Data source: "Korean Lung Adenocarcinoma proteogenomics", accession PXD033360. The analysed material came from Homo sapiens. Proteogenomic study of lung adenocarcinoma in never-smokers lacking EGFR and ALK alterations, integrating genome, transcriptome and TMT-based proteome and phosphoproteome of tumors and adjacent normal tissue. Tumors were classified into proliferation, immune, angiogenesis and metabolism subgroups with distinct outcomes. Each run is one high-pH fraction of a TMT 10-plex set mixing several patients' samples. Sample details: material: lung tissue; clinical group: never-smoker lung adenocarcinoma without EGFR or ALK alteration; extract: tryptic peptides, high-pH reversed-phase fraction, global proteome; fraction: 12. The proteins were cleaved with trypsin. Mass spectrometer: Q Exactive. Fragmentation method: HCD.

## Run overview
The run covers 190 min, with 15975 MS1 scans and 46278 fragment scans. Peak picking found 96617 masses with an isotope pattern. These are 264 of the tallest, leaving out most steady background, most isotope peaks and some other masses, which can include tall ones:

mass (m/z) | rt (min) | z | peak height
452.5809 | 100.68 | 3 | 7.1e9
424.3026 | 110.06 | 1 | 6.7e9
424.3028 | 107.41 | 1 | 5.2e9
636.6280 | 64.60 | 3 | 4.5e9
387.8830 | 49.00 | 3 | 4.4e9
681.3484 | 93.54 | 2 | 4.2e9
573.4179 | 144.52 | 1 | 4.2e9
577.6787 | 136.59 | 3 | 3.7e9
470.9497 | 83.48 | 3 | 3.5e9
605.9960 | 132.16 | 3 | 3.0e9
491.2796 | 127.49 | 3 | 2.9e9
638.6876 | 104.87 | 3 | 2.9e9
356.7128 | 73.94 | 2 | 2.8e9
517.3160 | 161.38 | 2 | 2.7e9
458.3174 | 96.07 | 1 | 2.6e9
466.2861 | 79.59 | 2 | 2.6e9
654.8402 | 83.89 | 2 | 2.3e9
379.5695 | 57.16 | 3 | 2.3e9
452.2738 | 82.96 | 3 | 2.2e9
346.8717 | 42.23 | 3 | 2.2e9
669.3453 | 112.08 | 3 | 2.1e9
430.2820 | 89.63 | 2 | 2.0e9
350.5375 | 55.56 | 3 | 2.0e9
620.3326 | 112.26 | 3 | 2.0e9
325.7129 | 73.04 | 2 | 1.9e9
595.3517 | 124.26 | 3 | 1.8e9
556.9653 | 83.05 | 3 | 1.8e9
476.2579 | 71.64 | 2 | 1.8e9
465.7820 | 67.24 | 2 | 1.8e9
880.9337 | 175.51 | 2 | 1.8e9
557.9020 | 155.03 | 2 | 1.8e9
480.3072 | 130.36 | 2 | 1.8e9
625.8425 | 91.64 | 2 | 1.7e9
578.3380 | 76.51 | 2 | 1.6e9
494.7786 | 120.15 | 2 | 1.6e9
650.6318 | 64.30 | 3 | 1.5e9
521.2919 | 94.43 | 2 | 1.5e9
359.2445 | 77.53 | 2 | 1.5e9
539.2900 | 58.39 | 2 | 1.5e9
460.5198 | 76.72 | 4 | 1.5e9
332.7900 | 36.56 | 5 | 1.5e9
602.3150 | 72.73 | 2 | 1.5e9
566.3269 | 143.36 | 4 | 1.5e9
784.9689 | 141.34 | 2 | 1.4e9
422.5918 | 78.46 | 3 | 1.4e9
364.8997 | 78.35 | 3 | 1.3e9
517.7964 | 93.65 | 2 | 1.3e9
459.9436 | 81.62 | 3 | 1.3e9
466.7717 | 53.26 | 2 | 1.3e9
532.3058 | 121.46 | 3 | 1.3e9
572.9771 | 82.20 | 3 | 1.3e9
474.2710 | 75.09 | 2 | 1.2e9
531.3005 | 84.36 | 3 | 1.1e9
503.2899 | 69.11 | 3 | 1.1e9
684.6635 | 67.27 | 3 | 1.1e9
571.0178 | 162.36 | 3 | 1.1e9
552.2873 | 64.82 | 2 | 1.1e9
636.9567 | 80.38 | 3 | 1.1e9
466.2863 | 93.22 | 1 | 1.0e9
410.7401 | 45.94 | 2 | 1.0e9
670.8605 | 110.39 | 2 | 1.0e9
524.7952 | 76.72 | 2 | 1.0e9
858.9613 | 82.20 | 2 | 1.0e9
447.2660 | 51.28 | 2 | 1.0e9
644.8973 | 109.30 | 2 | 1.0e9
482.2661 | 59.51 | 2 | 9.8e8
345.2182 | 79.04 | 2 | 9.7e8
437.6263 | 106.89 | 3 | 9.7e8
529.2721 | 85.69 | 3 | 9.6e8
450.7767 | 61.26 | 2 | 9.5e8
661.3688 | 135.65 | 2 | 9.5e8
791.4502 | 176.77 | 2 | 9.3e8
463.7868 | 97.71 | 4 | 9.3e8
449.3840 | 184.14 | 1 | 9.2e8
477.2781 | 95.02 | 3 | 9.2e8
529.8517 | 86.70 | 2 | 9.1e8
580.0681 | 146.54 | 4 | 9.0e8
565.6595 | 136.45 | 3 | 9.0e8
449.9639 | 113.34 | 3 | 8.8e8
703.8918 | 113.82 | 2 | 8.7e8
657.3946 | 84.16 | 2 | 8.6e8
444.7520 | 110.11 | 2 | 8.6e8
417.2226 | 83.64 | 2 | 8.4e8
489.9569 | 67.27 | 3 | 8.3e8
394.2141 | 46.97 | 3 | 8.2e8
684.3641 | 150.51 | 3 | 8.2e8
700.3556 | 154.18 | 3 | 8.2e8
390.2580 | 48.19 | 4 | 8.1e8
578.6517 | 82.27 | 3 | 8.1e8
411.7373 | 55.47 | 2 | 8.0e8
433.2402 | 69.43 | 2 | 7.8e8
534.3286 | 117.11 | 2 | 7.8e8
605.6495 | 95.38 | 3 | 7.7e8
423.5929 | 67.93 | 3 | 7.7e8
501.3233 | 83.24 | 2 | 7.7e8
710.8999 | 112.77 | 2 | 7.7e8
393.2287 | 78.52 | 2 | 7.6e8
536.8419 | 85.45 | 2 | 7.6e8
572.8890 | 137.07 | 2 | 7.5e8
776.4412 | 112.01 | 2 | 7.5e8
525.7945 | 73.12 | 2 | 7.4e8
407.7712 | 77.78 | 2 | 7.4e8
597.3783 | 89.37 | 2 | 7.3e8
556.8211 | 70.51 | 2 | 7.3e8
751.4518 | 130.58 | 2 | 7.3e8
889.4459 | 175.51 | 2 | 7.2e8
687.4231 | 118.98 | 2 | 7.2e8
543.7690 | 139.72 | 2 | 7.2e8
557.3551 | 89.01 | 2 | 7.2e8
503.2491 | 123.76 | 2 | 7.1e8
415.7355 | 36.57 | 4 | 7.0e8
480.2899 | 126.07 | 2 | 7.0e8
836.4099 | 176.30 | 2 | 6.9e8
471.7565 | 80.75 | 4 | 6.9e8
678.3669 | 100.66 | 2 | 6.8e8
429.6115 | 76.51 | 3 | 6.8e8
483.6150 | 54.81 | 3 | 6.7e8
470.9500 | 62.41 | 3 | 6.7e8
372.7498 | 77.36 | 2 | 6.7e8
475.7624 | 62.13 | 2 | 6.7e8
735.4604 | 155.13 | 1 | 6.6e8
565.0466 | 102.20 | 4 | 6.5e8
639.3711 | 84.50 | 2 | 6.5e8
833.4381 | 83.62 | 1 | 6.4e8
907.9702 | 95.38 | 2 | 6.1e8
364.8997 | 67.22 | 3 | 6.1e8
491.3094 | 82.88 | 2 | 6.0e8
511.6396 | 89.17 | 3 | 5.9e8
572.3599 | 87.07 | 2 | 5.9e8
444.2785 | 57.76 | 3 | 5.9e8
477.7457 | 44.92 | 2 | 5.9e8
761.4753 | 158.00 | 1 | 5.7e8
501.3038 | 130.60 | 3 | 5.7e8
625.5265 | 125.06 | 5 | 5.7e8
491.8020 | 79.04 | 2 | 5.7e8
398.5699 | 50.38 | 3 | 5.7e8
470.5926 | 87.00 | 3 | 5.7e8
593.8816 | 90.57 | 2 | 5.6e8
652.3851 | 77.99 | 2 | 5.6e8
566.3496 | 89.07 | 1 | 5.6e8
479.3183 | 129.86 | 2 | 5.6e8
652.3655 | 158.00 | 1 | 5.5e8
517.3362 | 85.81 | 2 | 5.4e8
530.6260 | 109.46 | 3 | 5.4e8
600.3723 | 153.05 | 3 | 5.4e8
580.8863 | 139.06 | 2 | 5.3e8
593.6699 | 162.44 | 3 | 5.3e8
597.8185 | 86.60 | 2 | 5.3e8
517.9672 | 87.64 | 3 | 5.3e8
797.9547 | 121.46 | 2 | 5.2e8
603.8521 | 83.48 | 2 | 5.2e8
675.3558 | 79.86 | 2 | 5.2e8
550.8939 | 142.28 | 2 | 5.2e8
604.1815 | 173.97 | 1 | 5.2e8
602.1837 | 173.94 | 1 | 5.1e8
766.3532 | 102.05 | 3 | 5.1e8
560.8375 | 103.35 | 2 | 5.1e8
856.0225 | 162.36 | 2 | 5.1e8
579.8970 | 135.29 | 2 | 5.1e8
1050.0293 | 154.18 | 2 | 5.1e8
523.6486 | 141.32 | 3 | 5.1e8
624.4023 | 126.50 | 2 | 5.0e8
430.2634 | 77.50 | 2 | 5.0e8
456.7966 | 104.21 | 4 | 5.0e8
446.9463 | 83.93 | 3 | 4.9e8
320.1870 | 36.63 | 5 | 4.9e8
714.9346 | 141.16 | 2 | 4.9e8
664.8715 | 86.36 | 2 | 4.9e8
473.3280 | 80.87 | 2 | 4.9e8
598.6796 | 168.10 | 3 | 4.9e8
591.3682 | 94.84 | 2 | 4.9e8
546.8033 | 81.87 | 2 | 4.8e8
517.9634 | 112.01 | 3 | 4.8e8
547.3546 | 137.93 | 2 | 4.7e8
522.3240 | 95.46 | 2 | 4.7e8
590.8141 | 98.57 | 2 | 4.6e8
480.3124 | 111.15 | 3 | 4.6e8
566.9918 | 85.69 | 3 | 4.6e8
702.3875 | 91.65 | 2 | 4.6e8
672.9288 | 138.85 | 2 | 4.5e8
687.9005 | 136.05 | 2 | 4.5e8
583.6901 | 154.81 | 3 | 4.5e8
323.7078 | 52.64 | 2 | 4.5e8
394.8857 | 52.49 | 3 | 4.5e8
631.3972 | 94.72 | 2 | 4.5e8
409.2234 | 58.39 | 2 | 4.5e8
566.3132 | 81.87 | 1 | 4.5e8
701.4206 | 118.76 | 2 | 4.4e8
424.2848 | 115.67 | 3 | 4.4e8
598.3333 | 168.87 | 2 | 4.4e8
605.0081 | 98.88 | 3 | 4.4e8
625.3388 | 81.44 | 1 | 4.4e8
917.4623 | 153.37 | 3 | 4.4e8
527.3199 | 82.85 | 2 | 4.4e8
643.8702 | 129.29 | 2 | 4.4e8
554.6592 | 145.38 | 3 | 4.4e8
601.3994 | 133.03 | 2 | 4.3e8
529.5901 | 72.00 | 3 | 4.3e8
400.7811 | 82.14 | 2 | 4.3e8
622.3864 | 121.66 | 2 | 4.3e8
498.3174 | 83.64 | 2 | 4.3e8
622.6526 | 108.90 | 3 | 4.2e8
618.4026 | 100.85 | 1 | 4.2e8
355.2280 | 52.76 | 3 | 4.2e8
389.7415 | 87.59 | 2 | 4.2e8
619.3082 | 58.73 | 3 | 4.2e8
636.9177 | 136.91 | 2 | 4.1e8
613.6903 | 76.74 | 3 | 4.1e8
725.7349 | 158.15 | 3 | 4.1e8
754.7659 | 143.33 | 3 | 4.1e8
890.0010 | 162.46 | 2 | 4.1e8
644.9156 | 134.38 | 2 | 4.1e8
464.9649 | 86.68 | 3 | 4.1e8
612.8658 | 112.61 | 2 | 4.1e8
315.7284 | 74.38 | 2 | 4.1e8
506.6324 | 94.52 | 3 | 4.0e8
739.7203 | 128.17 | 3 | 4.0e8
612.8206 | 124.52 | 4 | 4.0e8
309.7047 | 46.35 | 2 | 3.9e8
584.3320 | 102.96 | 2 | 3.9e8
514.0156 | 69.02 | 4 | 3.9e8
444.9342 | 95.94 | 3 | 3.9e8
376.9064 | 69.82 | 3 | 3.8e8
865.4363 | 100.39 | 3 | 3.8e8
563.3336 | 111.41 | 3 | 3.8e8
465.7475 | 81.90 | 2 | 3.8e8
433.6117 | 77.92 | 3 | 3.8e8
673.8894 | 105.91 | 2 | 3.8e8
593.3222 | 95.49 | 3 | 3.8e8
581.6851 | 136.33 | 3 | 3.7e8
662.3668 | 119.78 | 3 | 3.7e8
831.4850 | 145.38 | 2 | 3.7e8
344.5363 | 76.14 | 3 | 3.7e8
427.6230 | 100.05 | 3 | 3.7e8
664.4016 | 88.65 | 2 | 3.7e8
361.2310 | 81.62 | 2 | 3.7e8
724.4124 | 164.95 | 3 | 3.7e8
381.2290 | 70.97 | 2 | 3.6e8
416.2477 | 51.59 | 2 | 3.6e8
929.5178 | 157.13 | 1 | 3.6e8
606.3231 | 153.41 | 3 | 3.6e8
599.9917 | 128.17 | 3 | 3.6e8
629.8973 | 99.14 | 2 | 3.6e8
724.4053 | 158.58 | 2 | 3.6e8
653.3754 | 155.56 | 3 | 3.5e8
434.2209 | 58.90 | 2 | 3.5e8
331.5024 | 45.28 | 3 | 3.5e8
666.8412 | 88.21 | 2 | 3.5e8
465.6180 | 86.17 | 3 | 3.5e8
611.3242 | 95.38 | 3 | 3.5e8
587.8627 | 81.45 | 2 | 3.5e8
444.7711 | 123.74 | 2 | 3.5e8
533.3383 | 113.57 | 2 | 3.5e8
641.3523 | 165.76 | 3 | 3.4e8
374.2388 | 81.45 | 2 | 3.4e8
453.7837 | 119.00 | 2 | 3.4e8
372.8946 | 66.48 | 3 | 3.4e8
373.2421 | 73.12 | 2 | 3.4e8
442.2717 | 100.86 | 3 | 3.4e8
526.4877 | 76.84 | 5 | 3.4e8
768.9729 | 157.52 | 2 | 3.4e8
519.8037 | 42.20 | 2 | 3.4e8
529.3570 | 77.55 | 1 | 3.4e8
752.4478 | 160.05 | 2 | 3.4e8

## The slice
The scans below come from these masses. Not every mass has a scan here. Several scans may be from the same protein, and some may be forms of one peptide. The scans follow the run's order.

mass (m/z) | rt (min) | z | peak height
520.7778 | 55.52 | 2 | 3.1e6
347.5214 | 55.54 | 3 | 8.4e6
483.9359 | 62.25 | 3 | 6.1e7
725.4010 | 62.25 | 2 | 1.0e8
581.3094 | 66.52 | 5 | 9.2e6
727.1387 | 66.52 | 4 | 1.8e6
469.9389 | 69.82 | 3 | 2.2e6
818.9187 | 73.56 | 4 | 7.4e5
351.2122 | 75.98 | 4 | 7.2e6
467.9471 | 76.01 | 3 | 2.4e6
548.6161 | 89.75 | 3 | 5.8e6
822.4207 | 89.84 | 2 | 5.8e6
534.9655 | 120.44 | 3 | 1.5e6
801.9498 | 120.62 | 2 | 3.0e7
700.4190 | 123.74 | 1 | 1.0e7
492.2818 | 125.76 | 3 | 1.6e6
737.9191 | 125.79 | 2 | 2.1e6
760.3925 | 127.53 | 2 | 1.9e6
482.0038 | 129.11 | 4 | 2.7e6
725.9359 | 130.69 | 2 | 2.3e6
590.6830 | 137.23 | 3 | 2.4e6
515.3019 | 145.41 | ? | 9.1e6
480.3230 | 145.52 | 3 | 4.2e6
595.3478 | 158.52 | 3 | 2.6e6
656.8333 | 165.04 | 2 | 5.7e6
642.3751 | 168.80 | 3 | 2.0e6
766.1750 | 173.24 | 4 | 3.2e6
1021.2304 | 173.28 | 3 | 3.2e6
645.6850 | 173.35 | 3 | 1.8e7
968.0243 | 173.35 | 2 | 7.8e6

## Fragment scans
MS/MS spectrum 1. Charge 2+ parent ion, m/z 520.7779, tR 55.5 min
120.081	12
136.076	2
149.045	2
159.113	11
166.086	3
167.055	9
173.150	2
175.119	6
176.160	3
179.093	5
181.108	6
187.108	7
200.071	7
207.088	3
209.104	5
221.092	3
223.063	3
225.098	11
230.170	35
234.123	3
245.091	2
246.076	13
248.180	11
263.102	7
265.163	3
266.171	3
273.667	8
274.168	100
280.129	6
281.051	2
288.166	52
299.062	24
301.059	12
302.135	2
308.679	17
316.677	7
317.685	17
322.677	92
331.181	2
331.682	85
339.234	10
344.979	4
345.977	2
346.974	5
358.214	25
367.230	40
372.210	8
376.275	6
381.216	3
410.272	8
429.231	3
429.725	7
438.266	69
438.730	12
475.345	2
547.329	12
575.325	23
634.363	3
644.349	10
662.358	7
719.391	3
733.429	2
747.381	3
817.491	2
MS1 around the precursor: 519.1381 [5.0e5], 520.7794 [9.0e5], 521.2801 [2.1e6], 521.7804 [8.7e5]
Match: [TMT6plex]-HAHSVNF
Chance of being right: 0.95
Fragment ions:
166.086 → y(1)
280.129 → y(2)
367.230 → b(1)
438.266 → b(2)
575.325 → b(3)
662.358 → b(4)
331.682 → b(4) 2+
381.216 → b(5) 2+
263.102 → y(2)-NH3
644.349 → b(4)-H2O
322.677 → b(4)-H2O 2+
372.210 → b(5)-H2O 2+
429.231 → b(6)-H2O 2+
429.725 → b(6)-NH3 2+
339.234 → a(1)
410.272 → a(2)
547.329 → a(3)
634.363 → a(4)
159.113 → SV-CO internal
181.108 → AH-CO internal
187.108 → SV internal
207.088 → HS-H2O internal
209.104 → AH internal
225.098 → HS internal
120.081 → immonium F
230.170 → cleaved tag

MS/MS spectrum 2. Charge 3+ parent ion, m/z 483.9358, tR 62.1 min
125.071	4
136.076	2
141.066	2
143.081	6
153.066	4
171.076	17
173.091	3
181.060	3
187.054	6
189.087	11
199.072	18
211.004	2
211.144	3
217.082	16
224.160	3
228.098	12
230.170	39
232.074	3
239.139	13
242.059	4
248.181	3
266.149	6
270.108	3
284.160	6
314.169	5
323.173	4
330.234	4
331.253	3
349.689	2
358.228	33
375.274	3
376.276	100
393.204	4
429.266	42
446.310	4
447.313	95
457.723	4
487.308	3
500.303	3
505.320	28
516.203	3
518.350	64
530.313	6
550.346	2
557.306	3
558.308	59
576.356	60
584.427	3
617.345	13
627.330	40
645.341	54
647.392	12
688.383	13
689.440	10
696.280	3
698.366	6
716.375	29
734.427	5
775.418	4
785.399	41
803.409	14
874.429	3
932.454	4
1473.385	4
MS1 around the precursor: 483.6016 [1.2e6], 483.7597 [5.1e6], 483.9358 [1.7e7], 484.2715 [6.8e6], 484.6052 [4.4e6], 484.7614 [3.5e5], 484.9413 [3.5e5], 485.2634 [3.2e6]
Match: [TMT6plex]-QAESASEAAK[TMT6plex]
Chance of being right: 0.99
Fragment ions:
376.276 → y(1)
447.313 → y(2)
224.160 → y(2) 2+
518.350 → y(3)
647.392 → y(4)
734.427 → y(5)
358.228 → b(1)
429.266 → b(2)
558.308 → b(3)
645.341 → b(4)
716.375 → b(5)
803.409 → b(6)
932.454 → b(7)
627.330 → b(4)-H2O
698.366 → b(5)-H2O
785.399 → b(6)-H2O
330.234 → a(1)
530.313 → a(3)
617.345 → a(4)
688.383 → a(5)
775.418 → a(6)
143.081 → AA internal
189.087 → ES-CO internal
199.072 → ES-H2O internal
217.082 → ES internal
230.170 → cleaved tag

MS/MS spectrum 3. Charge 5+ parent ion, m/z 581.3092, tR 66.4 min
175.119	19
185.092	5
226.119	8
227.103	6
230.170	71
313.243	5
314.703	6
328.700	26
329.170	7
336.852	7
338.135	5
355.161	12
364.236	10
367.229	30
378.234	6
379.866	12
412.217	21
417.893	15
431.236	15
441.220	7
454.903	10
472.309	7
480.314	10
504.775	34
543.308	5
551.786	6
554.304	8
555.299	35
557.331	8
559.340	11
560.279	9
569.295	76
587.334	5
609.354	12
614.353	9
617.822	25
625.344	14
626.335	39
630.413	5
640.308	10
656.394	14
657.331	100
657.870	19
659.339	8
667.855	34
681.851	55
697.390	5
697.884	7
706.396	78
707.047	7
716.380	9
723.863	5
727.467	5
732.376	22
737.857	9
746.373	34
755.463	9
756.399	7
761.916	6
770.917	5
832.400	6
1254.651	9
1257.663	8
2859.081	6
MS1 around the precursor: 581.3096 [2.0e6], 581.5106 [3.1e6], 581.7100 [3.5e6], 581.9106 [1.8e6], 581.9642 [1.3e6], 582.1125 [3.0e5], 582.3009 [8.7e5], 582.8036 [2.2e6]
Match: [TMT6plex]-HLEQRDEPQEPSNK[TMT6plex]VPEQQR
Chance of being right: 0.99
Fragment ions:
175.119 → y(1)
431.236 → y(3)
560.279 → y(4)
657.331 → y(5)
329.170 → y(5) 2+
756.399 → y(6)
557.331 → y(7) 2+
614.353 → y(8) 2+
657.870 → y(9) 2+
706.396 → y(10) 2+
770.917 → y(11) 2+
367.229 → b(1)
480.314 → b(2)
609.354 → b(3)
504.775 → b(6) 2+
336.852 → b(6) 3+
569.295 → b(7) 2+
379.866 → b(7) 3+
617.822 → b(8) 2+
412.217 → b(8) 3+
681.851 → b(9) 2+
454.903 → b(9) 3+
746.373 → b(10) 2+
716.380 → b(14) 3+
640.308 → y(5)-NH3
697.390 → y(10)-H2O 2+
697.884 → y(10)-NH3 2+
761.916 → y(11)-H2O 2+
737.857 → b(10)-NH3 2+
185.092 → PS internal
226.119 → PQ internal
227.103 → EP internal
355.161 → EPQ internal
472.309 → NK[TMT6plex] internal
559.340 → SNK[TMT6plex] internal
656.394 → PSNK[TMT6plex] internal
755.463 → PSNK[TMT6plex]V internal
230.170 → cleaved tag

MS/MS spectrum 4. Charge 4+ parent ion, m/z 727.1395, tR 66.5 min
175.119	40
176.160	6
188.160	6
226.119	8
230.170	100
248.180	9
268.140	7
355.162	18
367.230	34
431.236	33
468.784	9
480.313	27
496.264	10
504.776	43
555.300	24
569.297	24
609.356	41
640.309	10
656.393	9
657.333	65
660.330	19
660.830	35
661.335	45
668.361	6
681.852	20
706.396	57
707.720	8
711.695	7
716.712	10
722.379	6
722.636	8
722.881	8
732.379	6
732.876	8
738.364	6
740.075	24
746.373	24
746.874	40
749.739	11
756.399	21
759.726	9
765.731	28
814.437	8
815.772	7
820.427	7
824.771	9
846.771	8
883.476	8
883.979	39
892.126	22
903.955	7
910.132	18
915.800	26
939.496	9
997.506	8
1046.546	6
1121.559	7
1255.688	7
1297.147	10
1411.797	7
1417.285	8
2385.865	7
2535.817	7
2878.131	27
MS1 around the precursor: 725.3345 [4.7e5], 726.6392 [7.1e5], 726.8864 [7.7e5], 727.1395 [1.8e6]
Match: [TMT6plex]-HLEQRDEPQEPSNK[TMT6plex]VPEQQR isolated at M+3
Chance of being right: 0.99
Fragment ions:
175.119 → y(1)
431.236 → y(3)
657.333 → y(5)
756.399 → y(6)
1411.797 → y(10)
706.396 → y(10) 2+
883.476 → y(13) 2+
367.230 → b(1)
480.313 → b(2)
609.356 → b(3)
504.776 → b(6) 2+
569.297 → b(7) 2+
681.852 → b(9) 2+
746.373 → b(10) 2+
824.771 → b(17) 3+
910.132 → b(19) 3+
640.309 → y(5)-NH3
496.264 → b(6)-NH3 2+
226.119 → PQ internal
355.162 → EPQ internal
656.393 → PSNK[TMT6plex] internal
230.170 → cleaved tag
746.874 → b(10) 2+ iso1
883.979 → y(13) 2+ iso1

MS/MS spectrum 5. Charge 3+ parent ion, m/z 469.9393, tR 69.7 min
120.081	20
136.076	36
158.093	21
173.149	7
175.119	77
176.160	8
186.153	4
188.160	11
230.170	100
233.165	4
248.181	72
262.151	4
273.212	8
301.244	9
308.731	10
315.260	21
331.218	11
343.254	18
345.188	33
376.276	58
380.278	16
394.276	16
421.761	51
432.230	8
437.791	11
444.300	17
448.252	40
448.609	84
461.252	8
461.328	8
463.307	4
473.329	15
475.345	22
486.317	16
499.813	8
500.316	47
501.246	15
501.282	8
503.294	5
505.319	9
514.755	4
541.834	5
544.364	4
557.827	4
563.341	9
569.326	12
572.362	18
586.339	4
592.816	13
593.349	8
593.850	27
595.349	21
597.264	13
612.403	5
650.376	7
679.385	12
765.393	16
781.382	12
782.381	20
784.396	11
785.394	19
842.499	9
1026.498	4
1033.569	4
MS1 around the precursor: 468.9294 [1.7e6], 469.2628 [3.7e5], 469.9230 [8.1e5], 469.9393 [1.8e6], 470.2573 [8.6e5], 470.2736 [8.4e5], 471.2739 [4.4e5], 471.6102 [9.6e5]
Match: [TMT6plex]-ISK[TMT6plex]PDM[Oxidation]SR
Chance of being right: 0.65
Next best: none of these (0.35)
Fragment ions:
175.119 → y(1)
262.151 → y(2)
343.254 → b(1)
394.276 → b(3) 2+
500.316 → b(5) 2+
158.093 → y(1)-NH3
345.188 → y(3)-CH4SO
315.260 → a(1)
448.609 → parent-CH4SO 3+
230.170 → cleaved tag

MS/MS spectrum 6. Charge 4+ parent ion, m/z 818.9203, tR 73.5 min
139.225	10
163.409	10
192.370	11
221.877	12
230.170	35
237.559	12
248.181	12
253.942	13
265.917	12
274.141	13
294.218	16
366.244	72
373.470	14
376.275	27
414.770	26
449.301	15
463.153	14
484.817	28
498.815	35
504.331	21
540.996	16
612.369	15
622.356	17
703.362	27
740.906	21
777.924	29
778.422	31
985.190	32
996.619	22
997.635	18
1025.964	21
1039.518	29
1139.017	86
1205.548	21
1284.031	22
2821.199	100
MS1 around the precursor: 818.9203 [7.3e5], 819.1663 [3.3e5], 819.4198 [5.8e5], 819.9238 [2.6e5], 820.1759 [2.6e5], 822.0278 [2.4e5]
Match: [TMT6plex]-K[TMT6plex]SGPPAPEEEEEEERQSGNTEQK[TMT6plex]
Chance of being right: 0.90
Fragment ions:
376.275 → y(1)
504.331 → y(2)
703.362 → y(10) 2+
1025.964 → y(15) 2+
1139.017 → y(17) 2+
294.218 → b(1) 2+
366.244 → b(3) 2+
414.770 → b(4) 2+
996.619 → b(6)
498.815 → b(6) 2+
740.906 → b(10) 2+
230.170 → cleaved tag

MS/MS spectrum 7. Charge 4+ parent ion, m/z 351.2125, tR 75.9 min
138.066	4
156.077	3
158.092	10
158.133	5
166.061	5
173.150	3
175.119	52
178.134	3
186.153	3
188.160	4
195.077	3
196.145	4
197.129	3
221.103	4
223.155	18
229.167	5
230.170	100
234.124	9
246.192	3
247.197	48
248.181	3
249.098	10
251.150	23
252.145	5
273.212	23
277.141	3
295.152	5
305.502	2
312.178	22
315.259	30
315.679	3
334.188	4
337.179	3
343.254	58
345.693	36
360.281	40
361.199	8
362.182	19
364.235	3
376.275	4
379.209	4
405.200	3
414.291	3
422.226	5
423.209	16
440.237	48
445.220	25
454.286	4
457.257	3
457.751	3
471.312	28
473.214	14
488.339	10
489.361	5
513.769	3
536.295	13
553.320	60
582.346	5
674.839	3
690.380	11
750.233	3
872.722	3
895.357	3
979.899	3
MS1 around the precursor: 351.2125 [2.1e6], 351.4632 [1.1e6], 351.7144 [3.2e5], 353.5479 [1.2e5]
Match: [TMT6plex]-LQQLHLQHR
Chance of being right: 0.99
Fragment ions:
175.119 → y(1)
312.178 → y(2)
440.237 → y(3)
553.320 → y(4)
690.380 → y(5)
345.693 → y(5) 2+
343.254 → b(1)
471.312 → b(2)
158.092 → y(1)-NH3
295.152 → y(2)-NH3
422.226 → y(3)-H2O
423.209 → y(3)-NH3
536.295 → y(4)-NH3
337.179 → y(5)-NH3 2+
457.751 → y(7)-NH3 2+
454.286 → b(2)-NH3
582.346 → b(3)-NH3
315.259 → a(1)
223.155 → LH-CO internal
251.150 → LH internal
364.235 → LHL internal
379.209 → QLH internal
230.170 → cleaved tag

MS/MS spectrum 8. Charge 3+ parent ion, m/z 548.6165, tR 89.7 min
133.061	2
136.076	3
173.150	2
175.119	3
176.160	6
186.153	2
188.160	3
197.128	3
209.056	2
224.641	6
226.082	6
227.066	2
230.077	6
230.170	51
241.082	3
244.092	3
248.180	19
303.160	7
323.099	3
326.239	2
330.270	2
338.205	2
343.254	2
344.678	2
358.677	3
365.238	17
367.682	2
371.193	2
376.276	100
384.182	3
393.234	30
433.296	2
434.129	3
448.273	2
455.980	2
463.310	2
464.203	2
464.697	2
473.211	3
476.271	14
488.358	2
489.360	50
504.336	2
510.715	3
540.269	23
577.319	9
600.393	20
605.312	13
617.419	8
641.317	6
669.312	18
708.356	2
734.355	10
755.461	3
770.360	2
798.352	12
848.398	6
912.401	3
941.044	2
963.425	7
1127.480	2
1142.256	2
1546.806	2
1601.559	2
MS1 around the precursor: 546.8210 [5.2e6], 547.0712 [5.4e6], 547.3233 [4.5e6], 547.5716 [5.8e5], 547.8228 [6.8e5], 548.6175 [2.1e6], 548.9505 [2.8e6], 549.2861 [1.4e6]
Match: [TMT6plex]-YM[Oxidation]EENDQLK[TMT6plex]
Chance of being right: 0.99
Fragment ions:
376.276 → y(1)
489.360 → y(2)
617.419 → y(3)
393.234 → b(1)
540.269 → b(2)
669.312 → b(3)
798.352 → b(4)
912.401 → b(5)
600.393 → y(3)-NH3
476.271 → b(2)-CH4SO
605.312 → b(3)-CH4SO
734.355 → b(4)-CH4SO
848.398 → b(5)-CH4SO
963.425 → b(6)-CH4SO
365.238 → a(1)
641.317 → a(3)
770.360 → a(4)
226.082 → EN-H2O internal
230.077 → ND internal
244.092 → EN internal
136.076 → immonium Y
230.170 → cleaved tag

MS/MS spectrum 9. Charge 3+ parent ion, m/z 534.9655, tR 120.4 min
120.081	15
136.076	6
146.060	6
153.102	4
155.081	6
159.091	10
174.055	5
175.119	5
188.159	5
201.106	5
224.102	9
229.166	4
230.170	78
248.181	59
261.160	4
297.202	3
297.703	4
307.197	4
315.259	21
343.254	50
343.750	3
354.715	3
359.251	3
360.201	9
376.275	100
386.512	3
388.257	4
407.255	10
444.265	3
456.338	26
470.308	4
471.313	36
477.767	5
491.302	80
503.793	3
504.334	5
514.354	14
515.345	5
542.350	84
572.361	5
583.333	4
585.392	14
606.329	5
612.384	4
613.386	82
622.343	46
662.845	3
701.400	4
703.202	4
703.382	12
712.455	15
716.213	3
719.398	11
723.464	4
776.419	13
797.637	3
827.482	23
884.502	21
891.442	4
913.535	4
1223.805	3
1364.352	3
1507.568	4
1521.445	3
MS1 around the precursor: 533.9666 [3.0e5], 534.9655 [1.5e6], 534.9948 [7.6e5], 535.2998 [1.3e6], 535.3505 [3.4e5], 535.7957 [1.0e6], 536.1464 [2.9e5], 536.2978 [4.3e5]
Match: [TMT6plex]-LQAAVDGPMDK[TMT6plex]
Chance of being right: 0.90
Fragment ions:
376.275 → y(1)
491.302 → y(2)
622.343 → y(3)
719.398 → y(4)
360.201 → y(4) 2+
776.419 → y(5)
891.442 → y(6)
343.254 → b(1)
471.313 → b(2)
542.350 → b(3)
613.386 → b(4)
712.455 → b(5)
827.482 → b(6)
884.502 → b(7)
359.251 → y(1)-NH3
315.259 → a(1)
514.354 → a(3)
585.392 → a(4)
155.081 → GP internal
230.170 → cleaved tag

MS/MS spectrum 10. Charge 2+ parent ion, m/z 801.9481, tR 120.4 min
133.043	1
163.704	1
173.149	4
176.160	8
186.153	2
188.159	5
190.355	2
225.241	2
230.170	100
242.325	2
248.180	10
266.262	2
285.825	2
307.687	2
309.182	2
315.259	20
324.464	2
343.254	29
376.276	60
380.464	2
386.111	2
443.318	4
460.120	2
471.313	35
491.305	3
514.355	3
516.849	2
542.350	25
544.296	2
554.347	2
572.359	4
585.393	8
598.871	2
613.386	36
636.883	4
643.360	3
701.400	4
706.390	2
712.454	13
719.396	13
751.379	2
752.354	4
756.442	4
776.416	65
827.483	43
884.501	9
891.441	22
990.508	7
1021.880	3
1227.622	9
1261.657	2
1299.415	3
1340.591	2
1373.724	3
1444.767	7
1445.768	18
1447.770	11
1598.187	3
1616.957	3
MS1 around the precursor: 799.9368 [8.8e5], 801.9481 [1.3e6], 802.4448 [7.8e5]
The same neutral mass as scan 9, in a different charge state and at about the same time. Recurring here: that scan's b(5), b(6), b(7), y(1), y(2), y(4), y(5) and y(6).
Match: [TMT6plex]-LQAAVDGPMDK[TMT6plex]
Chance of being right: 0.99
Fragment ions:
376.276 → y(1)
491.305 → y(2)
719.396 → y(4)
776.416 → y(5)
891.441 → y(6)
990.508 → y(7)
343.254 → b(1)
471.313 → b(2)
542.350 → b(3)
613.386 → b(4)
712.454 → b(5)
827.483 → b(6)
884.501 → b(7)
1227.622 → b(10)
315.259 → a(1)
443.318 → a(2)
514.355 → a(3)
585.393 → a(4)
230.170 → cleaved tag

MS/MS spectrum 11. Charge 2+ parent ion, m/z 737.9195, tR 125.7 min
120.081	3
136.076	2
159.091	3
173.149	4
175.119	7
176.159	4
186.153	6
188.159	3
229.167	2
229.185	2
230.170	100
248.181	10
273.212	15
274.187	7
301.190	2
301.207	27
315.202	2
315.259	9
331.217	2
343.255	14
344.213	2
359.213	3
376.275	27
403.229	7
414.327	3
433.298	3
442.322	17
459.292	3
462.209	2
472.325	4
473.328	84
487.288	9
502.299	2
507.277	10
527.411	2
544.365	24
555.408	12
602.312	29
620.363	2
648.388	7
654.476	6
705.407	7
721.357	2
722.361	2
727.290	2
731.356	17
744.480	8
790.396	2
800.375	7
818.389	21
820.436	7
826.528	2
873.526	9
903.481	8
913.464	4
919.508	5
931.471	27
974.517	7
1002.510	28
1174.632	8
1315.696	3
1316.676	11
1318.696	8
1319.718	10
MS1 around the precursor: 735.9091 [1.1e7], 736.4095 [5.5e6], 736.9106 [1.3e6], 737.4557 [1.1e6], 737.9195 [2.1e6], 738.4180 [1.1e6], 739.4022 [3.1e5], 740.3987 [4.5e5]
Match: [TMT6plex]-AWDESLAPK[TMT6plex]
Chance of being right: 0.99
Fragment ions:
376.275 → y(1)
473.328 → y(2)
544.365 → y(3)
744.480 → y(5)
873.526 → y(6)
1174.632 → y(8)
301.207 → b(1)
487.288 → b(2)
602.312 → b(3)
731.356 → b(4)
818.389 → b(5)
931.471 → b(6)
1002.510 → b(7)
800.375 → b(5)-H2O
913.464 → b(6)-H2O
273.212 → a(1)
459.292 → a(2)
790.396 → a(5)
903.481 → a(6)
974.517 → a(7)
159.091 → immonium W
230.170 → cleaved tag

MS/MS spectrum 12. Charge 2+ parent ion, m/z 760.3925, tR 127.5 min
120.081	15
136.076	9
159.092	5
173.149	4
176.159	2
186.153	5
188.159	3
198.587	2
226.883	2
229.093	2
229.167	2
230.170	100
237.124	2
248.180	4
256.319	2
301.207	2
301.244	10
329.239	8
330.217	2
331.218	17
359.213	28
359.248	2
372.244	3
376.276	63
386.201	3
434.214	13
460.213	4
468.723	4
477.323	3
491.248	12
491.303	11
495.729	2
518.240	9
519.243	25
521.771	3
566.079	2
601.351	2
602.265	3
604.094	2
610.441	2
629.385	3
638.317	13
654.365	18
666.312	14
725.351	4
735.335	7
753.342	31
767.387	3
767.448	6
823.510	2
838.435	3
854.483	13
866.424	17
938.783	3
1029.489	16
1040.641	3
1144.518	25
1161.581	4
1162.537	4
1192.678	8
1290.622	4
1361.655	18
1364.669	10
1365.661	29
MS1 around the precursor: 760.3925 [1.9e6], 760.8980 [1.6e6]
Match: [TMT6plex]-EC[Carbamidomethyl]FSLYDK[TMT6plex]
Chance of being right: 0.90
Fragment ions:
376.276 → y(1)
491.303 → y(2)
654.365 → y(3)
767.448 → y(4)
854.483 → y(5)
1161.581 → y(7)
359.213 → b(1)
519.243 → b(2)
666.312 → b(3)
753.342 → b(4)
866.424 → b(5)
1029.489 → b(6)
1144.518 → b(7)
359.248 → y(1)-NH3
735.335 → b(4)-H2O
331.218 → a(1)
491.248 → a(2)
638.317 → a(3)
725.351 → a(4)
838.435 → a(5)
120.081 → immonium F
136.076 → immonium Y
230.170 → cleaved tag

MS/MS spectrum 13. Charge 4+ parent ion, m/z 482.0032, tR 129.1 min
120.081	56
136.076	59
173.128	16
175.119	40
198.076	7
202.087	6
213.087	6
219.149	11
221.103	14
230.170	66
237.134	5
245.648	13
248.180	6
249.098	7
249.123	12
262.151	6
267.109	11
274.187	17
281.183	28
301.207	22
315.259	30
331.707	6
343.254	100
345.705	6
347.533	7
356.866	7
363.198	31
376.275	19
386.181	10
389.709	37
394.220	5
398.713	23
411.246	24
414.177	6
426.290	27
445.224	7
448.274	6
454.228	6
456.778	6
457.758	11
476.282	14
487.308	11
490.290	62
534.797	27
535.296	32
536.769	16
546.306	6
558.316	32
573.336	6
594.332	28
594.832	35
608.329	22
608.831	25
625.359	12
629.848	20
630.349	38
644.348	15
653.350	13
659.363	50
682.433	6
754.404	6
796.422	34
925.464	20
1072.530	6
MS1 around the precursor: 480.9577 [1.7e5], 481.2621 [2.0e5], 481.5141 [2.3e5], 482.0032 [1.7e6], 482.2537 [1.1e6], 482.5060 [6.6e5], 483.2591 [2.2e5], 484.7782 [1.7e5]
Match: [TMT6plex]-IM[Oxidation]YTVFEHTFHVR
Chance of being right: 0.99
Fragment ions:
175.119 → y(1)
274.187 → y(2)
411.246 → y(3)
558.316 → y(4)
659.363 → y(5)
796.422 → y(6)
398.713 → y(6) 2+
925.464 → y(7)
1072.530 → y(8)
536.769 → y(8) 2+
343.254 → b(1)
490.290 → b(2)
653.350 → b(3)
754.404 → b(4)
394.220 → y(3)-NH3
389.709 → y(6)-H2O 2+
454.228 → y(7)-H2O 2+
426.290 → b(2)-CH4SO
315.259 → a(1)
625.359 → a(3)
237.134 → HV internal
249.098 → EH-H2O internal
249.123 → TF internal
267.109 → EH internal
386.181 → HTF internal
414.177 → FEH internal
120.081 → immonium F
136.076 → immonium Y
230.170 → cleaved tag

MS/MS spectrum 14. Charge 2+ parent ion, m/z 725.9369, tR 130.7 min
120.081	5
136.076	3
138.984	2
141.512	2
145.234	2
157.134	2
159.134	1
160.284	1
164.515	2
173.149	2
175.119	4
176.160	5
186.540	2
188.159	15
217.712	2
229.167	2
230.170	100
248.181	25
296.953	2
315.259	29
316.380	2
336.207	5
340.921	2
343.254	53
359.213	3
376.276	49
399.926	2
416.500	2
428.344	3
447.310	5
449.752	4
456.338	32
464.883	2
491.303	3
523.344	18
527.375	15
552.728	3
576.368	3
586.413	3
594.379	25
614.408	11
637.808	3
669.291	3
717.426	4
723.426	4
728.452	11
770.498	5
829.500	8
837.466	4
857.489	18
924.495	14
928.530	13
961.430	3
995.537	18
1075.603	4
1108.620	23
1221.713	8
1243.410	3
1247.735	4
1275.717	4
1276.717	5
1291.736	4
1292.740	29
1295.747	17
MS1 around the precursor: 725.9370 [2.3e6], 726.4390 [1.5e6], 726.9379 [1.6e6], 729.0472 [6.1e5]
Match: [TMT6plex]-LLASNEAFK[TMT6plex]
Chance of being right: 0.99
Fragment ions:
376.276 → y(1)
523.344 → y(2)
594.379 → y(3)
723.426 → y(4)
837.466 → y(5)
924.495 → y(6)
995.537 → y(7)
1108.620 → y(8)
343.254 → b(1)
456.338 → b(2)
527.375 → b(3)
614.408 → b(4)
728.452 → b(5)
857.489 → b(6)
928.530 → b(7)
1075.603 → b(8)
576.368 → y(3)-H2O
315.259 → a(1)
428.344 → a(2)
586.413 → a(4)
829.500 → a(6)
717.426 → parent-NH3 2+
120.081 → immonium F
230.170 → cleaved tag

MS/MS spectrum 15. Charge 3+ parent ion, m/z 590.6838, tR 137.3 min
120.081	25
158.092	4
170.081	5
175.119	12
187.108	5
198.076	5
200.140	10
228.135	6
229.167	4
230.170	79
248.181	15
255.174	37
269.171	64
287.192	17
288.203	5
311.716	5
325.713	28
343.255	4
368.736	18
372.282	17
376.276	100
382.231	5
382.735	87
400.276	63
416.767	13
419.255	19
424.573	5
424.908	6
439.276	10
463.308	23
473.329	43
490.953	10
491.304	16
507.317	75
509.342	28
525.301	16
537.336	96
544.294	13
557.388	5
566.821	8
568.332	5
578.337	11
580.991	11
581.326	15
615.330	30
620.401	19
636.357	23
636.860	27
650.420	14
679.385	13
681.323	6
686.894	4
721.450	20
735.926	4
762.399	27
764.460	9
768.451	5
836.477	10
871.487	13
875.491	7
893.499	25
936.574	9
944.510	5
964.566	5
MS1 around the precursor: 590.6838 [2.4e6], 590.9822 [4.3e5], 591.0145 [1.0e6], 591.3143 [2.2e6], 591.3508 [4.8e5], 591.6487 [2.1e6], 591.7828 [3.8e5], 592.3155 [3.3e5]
Match: [TMT6plex]-GLHLNLGDTIMK[TMT6plex]
Chance of being right: 0.99
Fragment ions:
376.276 → y(1)
507.317 → y(2)
620.401 → y(3)
721.450 → y(4)
836.477 → y(5)
893.499 → y(6)
287.192 → b(1)
400.276 → b(2)
537.336 → b(3)
269.171 → b(3) 2+
650.420 → b(4)
325.713 → b(4) 2+
764.460 → b(5)
382.735 → b(5) 2+
439.276 → b(6) 2+
525.301 → b(8) 2+
875.491 → y(6)-H2O
566.821 → b(9)-H2O 2+
372.282 → a(2)
509.342 → a(3)
200.140 → LN-CO internal
228.135 → LN internal
230.170 → cleaved tag
Likely interfering peptide: [TMT6plex]-NEAAFLSMTDSK[TMT6plex], 3+, precursor 591.31. Ions: y(2) 463.308, b(3) 544.294, y(3) 578.337, b(4) 615.330, y(4) 679.385, b(5) 762.399

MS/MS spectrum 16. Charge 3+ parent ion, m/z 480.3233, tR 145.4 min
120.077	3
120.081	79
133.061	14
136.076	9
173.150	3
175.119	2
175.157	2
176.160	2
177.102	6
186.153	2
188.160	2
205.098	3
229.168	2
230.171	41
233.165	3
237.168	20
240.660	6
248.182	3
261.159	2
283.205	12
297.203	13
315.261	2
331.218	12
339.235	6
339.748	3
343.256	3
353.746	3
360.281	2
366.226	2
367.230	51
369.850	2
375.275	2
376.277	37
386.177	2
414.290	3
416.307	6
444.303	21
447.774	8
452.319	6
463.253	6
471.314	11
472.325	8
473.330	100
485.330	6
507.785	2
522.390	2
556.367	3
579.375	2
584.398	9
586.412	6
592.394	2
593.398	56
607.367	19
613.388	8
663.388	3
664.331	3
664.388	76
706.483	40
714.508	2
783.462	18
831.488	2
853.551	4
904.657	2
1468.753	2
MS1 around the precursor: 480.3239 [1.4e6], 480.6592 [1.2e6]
Match: [TMT6plex]-HLIILPFK[TMT6plex]
Chance of being right: 0.50
Next best: [TMT6plex]-HLIILFPK[TMT6plex] (0.35); none of these (0.15)
These differ by one swap of neighbours.
Fragment ions (first sequence):
376.277 → y(1)
367.230 → b(1)
240.660 → b(2) 2+
593.398 → b(3)
297.203 → b(3) 2+
706.483 → b(4)
353.746 → b(4) 2+
339.235 → a(1)
452.319 → a(2)
120.081 → immonium F
230.171 → cleaved tag

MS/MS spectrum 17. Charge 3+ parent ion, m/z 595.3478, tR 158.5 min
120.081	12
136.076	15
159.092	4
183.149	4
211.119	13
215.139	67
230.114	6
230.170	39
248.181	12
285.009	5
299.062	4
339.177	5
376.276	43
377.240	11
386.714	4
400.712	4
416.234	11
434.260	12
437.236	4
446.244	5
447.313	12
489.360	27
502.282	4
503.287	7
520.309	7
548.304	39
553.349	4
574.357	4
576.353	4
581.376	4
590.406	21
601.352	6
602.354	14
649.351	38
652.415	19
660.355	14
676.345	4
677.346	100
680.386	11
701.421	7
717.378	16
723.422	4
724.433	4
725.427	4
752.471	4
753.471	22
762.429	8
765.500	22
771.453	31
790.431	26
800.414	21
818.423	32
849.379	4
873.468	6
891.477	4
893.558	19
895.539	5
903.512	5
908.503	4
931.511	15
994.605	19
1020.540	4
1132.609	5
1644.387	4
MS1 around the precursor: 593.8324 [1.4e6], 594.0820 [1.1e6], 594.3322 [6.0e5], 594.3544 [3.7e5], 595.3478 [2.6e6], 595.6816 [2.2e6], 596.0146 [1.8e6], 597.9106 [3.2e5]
Match: [TMT6plex]-FGNEITQLARPLPV
Chance of being right: 0.99
Fragment ions:
215.139 → y(2)
581.376 → y(5)
652.415 → y(6)
765.500 → y(7)
893.558 → y(8)
994.605 → y(9)
377.240 → b(1)
434.260 → b(2)
548.304 → b(3)
677.346 → b(4)
790.431 → b(5)
891.477 → b(6)
680.386 → b(10) 2+
873.468 → b(6)-H2O
520.309 → a(3)
649.351 → a(4)
230.114 → TQ internal
120.081 → immonium F
230.170 → cleaved tag

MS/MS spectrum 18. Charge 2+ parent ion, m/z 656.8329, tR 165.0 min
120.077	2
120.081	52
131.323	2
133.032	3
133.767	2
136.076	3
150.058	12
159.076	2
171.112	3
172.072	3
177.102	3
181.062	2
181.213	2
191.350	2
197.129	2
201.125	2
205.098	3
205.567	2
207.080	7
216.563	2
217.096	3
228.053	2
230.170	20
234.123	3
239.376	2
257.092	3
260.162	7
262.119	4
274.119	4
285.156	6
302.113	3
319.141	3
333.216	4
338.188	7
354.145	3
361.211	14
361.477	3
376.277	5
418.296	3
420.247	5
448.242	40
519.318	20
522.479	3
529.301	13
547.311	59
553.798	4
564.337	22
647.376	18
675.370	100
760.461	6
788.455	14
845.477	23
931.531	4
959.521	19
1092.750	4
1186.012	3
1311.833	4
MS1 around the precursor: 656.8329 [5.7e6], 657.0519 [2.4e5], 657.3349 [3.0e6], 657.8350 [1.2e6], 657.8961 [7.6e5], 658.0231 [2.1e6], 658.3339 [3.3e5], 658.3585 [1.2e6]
Match: [TMT6plex]-MSVQLGNFGM
Chance of being right: 0.99
Fragment ions:
150.058 → y(1)
207.080 → y(2)
354.145 → y(3)
361.211 → b(1)
448.242 → b(2)
547.311 → b(3)
675.370 → b(4)
788.455 → b(5)
845.477 → b(6)
959.521 → b(7)
529.301 → b(3)-H2O
333.216 → a(1)
420.247 → a(2)
519.318 → a(3)
647.376 → a(4)
760.461 → a(5)
171.112 → LG internal
172.072 → GN internal
177.102 → FG-CO internal
205.098 → FG internal
234.123 → NF-CO internal
262.119 → NF internal
285.156 → LGN internal
319.141 → GNF internal
120.081 → immonium F
230.170 → cleaved tag

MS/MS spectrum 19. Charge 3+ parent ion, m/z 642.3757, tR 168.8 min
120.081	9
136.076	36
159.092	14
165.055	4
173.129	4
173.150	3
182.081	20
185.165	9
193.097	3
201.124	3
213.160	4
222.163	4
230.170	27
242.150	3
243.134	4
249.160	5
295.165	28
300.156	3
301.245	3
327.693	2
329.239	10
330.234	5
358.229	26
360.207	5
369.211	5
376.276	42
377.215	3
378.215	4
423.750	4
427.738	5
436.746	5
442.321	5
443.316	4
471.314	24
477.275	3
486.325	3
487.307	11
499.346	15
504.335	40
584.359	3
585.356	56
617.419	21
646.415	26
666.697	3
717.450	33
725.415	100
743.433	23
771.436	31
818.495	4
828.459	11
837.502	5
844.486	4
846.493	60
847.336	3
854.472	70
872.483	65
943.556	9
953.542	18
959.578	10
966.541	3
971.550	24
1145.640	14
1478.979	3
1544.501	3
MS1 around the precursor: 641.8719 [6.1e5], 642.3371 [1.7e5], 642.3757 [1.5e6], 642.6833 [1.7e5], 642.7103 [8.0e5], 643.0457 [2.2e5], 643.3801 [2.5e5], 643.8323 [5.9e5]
Match: [TMT6plex]-VLGFAELEGYLQK[TMT6plex]
Chance of being right: 0.99
Fragment ions:
376.276 → y(1)
504.335 → y(2)
617.419 → y(3)
837.502 → y(5)
966.541 → y(6)
329.239 → b(1)
442.321 → b(2)
499.346 → b(3)
646.415 → b(4)
717.450 → b(5)
846.493 → b(6)
959.578 → b(7)
1145.640 → b(9)
486.325 → y(2)-H2O
487.307 → y(2)-NH3
301.245 → a(1)
818.495 → a(6)
300.156 → LEG internal
120.081 → immonium F
136.076 → immonium Y
230.170 → cleaved tag

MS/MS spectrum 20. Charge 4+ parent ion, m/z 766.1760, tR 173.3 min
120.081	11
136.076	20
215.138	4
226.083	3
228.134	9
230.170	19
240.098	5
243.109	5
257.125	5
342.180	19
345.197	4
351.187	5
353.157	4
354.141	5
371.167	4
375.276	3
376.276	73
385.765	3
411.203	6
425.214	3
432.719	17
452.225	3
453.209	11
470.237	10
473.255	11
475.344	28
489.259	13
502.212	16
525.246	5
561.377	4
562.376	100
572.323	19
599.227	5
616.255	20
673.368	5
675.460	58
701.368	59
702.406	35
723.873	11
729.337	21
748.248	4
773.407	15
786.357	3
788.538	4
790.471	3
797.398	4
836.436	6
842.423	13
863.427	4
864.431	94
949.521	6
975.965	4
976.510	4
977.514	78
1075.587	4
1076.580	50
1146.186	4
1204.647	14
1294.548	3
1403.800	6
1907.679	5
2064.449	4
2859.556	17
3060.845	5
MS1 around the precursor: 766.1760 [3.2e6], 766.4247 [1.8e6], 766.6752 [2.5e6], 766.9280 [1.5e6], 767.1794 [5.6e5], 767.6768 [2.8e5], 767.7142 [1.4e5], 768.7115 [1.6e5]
Match: [TMT6plex]-DQVEYLVQQNVIPPFC[Carbamidomethyl]NLLSVK[TMT6plex]
Chance of being right: 0.99
Fragment ions:
376.276 → y(1)
475.344 → y(2)
562.376 → y(3)
675.460 → y(4)
788.538 → y(5)
1403.800 → y(10)
702.406 → y(10) 2+
345.197 → b(1)
473.255 → b(2)
572.323 → b(3)
701.368 → b(4)
864.431 → b(5)
977.514 → b(6)
1076.580 → b(7)
1204.647 → b(8)
673.368 → a(4)
836.436 → a(5)
949.521 → a(6)
228.134 → QV internal
243.109 → QN internal
257.125 → QQ internal
342.180 → QNV internal
371.167 → QQN internal
470.237 → VQQN internal
502.212 → PPFC[Carbamidomethyl] internal
616.255 → PPFC[Carbamidomethyl]N internal
729.337 → PPFC[Carbamidomethyl]NL internal
120.081 → immonium F
136.076 → immonium Y
230.170 → cleaved tag

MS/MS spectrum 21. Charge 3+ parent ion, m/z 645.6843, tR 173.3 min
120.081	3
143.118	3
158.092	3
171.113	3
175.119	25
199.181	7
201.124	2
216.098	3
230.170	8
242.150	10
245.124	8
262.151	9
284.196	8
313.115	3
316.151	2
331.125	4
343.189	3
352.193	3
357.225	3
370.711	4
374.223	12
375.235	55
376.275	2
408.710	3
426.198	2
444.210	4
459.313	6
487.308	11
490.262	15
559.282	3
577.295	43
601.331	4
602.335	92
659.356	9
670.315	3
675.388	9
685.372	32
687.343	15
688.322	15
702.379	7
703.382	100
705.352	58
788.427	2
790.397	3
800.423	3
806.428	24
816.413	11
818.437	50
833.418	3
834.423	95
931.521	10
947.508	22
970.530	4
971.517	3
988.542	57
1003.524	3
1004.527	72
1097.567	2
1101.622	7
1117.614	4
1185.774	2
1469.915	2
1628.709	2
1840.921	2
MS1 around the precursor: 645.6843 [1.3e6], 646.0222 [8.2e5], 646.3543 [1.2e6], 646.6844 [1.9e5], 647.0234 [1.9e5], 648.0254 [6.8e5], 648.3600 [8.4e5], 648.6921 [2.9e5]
Match: [TMT6plex]-GSLDTMLGLLQSDLSR
Chance of being right: 0.99
Fragment ions:
175.119 → y(1)
262.151 → y(2)
375.235 → y(3)
490.262 → y(4)
577.295 → y(5)
705.352 → y(6)
818.437 → y(7)
931.521 → y(8)
988.542 → y(9)
1101.622 → y(10)
374.223 → b(2)
487.308 → b(3)
602.335 → b(4)
703.382 → b(5)
834.423 → b(6)
947.508 → b(7)
1004.527 → b(8)
1117.614 → b(9)
158.092 → y(1)-NH3
245.124 → y(2)-NH3
357.225 → y(3)-H2O
559.282 → y(5)-H2O
687.343 → y(6)-H2O
688.322 → y(6)-NH3
800.423 → y(7)-H2O
970.530 → y(9)-H2O
971.517 → y(9)-NH3
685.372 → b(5)-H2O
816.413 → b(6)-H2O
459.313 → a(3)
675.388 → a(5)
806.428 → a(6)
143.118 → LG-CO internal
171.113 → LG internal
201.124 → SL internal
216.098 → QS internal
242.150 → LQ internal
284.196 → LGL internal
313.115 → QSD-H2O internal
316.151 → SLD internal
331.125 → QSD internal
444.210 → LQSD internal
230.170 → cleaved tag

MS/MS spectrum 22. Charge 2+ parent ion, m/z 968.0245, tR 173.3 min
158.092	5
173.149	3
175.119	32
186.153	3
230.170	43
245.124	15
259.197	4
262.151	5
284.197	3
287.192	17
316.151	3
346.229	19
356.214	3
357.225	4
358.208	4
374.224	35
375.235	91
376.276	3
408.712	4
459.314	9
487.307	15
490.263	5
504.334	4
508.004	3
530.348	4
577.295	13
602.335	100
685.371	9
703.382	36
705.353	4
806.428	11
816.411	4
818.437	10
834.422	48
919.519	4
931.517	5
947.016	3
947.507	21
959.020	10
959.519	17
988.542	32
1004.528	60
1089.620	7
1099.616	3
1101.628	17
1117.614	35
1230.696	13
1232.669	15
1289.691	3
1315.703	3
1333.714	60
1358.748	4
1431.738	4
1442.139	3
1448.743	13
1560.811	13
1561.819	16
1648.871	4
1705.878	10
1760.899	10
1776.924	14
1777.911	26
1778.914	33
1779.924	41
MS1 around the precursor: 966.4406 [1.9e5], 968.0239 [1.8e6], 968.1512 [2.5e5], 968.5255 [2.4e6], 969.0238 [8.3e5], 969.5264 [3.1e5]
The same neutral mass as scan 21, in a different charge state and at about the same time. Recurring here: that scan's y(3), y(4), y(5), y(6), y(7), y(8), y(9) and y(10).
Match: [TMT6plex]-GSLDTMLGLLQSDLSR
Chance of being right: 0.99
Fragment ions:
175.119 → y(1)
262.151 → y(2)
375.235 → y(3)
490.263 → y(4)
577.295 → y(5)
705.353 → y(6)
818.437 → y(7)
931.517 → y(8)
988.542 → y(9)
1101.628 → y(10)
1232.669 → y(11)
1333.714 → y(12)
1448.743 → y(13)
1561.819 → y(14)
1648.871 → y(15)
287.192 → b(1)
374.224 → b(2)
487.307 → b(3)
602.335 → b(4)
703.382 → b(5)
834.422 → b(6)
947.507 → b(7)
1004.528 → b(8)
1117.614 → b(9)
1230.696 → b(10)
1358.748 → b(11)
1560.811 → b(13)
158.092 → y(1)-NH3
245.124 → y(2)-NH3
357.225 → y(3)-H2O
358.208 → y(3)-NH3
1315.703 → y(12)-H2O
356.214 → b(2)-H2O
685.371 → b(5)-H2O
816.411 → b(6)-H2O
259.197 → a(1)
346.229 → a(2)
459.314 → a(3)
806.428 → a(6)
1089.620 → a(9)
959.020 → parent-H2O 2+
959.519 → parent-NH3 2+
284.197 → LGL internal
316.151 → SLD internal
230.170 → cleaved tag

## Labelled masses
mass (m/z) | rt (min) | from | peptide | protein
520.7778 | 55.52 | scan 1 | [TMT6plex]-HAHSVNF | PDLIM5
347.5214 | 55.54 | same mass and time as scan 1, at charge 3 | [TMT6plex]-HAHSVNF | PDLIM5
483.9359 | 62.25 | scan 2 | [TMT6plex]-QAESASEAAK[TMT6plex] | BCAP31
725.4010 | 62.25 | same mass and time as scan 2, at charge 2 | [TMT6plex]-QAESASEAAK[TMT6plex] | BCAP31
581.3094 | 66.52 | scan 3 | [TMT6plex]-HLEQRDEPQEPSNK[TMT6plex]VPEQQR | TPR
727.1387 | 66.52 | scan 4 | [TMT6plex]-HLEQRDEPQEPSNK[TMT6plex]VPEQQR isolated at M+3 | TPR
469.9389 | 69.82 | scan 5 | [TMT6plex]-ISK[TMT6plex]PDM[Oxidation]SR (uncertain) | PDS5B, if the peptide is right
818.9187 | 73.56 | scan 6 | [TMT6plex]-K[TMT6plex]SGPPAPEEEEEEERQSGNTEQK[TMT6plex] | PDS5B
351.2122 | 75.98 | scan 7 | [TMT6plex]-LQQLHLQHR | BMP2K
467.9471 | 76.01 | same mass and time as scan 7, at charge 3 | [TMT6plex]-LQQLHLQHR | BMP2K
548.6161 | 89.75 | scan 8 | [TMT6plex]-YM[Oxidation]EENDQLK[TMT6plex] | BCAP31
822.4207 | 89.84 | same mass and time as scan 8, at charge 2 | [TMT6plex]-YM[Oxidation]EENDQLK[TMT6plex] | BCAP31
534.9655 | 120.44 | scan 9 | [TMT6plex]-LQAAVDGPMDK[TMT6plex] | BCAP31
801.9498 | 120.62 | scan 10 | [TMT6plex]-LQAAVDGPMDK[TMT6plex] | BCAP31
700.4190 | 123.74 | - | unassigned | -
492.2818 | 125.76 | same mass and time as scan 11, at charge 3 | [TMT6plex]-AWDESLAPK[TMT6plex] | DEFA3 (or a close relative)
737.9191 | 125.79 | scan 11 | [TMT6plex]-AWDESLAPK[TMT6plex] | DEFA3 (or a close relative)
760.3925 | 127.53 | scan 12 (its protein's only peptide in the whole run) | [TMT6plex]-EC[Carbamidomethyl]FSLYDK[TMT6plex] | CALML4 (rests on one peptide)
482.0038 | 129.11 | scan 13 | [TMT6plex]-IM[Oxidation]YTVFEHTFHVR | GARS1
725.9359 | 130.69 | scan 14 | [TMT6plex]-LLASNEAFK[TMT6plex] | BCAP31
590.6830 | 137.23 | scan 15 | [TMT6plex]-GLHLNLGDTIMK[TMT6plex] | DDX60
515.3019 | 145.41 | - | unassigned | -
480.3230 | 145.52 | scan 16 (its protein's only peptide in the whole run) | [TMT6plex]-HLIILPFK[TMT6plex] (only a guess) | GPR155, if the peptide is right (rests on one peptide)
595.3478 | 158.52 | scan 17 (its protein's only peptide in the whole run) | [TMT6plex]-FGNEITQLARPLPV | NPLOC4 (rests on one peptide)
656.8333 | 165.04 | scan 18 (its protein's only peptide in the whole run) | [TMT6plex]-MSVQLGNFGM | ASPN (rests on one peptide)
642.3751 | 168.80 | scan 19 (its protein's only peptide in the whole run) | [TMT6plex]-VLGFAELEGYLQK[TMT6plex] | GALM (rests on one peptide)
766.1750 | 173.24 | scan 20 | [TMT6plex]-DQVEYLVQQNVIPPFC[Carbamidomethyl]NLLSVK[TMT6plex] | KPNA3
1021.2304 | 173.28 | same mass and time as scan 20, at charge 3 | [TMT6plex]-DQVEYLVQQNVIPPFC[Carbamidomethyl]NLLSVK[TMT6plex] | KPNA3
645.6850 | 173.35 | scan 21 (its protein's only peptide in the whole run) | [TMT6plex]-GSLDTMLGLLQSDLSR | TGFB1I1 (rests on one peptide)
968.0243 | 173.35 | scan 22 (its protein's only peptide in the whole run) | [TMT6plex]-GSLDTMLGLLQSDLSR | TGFB1I1 (rests on one peptide)

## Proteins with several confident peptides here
- Scans 2, 8, 9, 10 and 14: 4 peptides of B-cell receptor-associated protein 31 (BCAP31, P51572). These scans cover residues 129-137, 139-148, 150-158 and 233-243 of its 246 residues.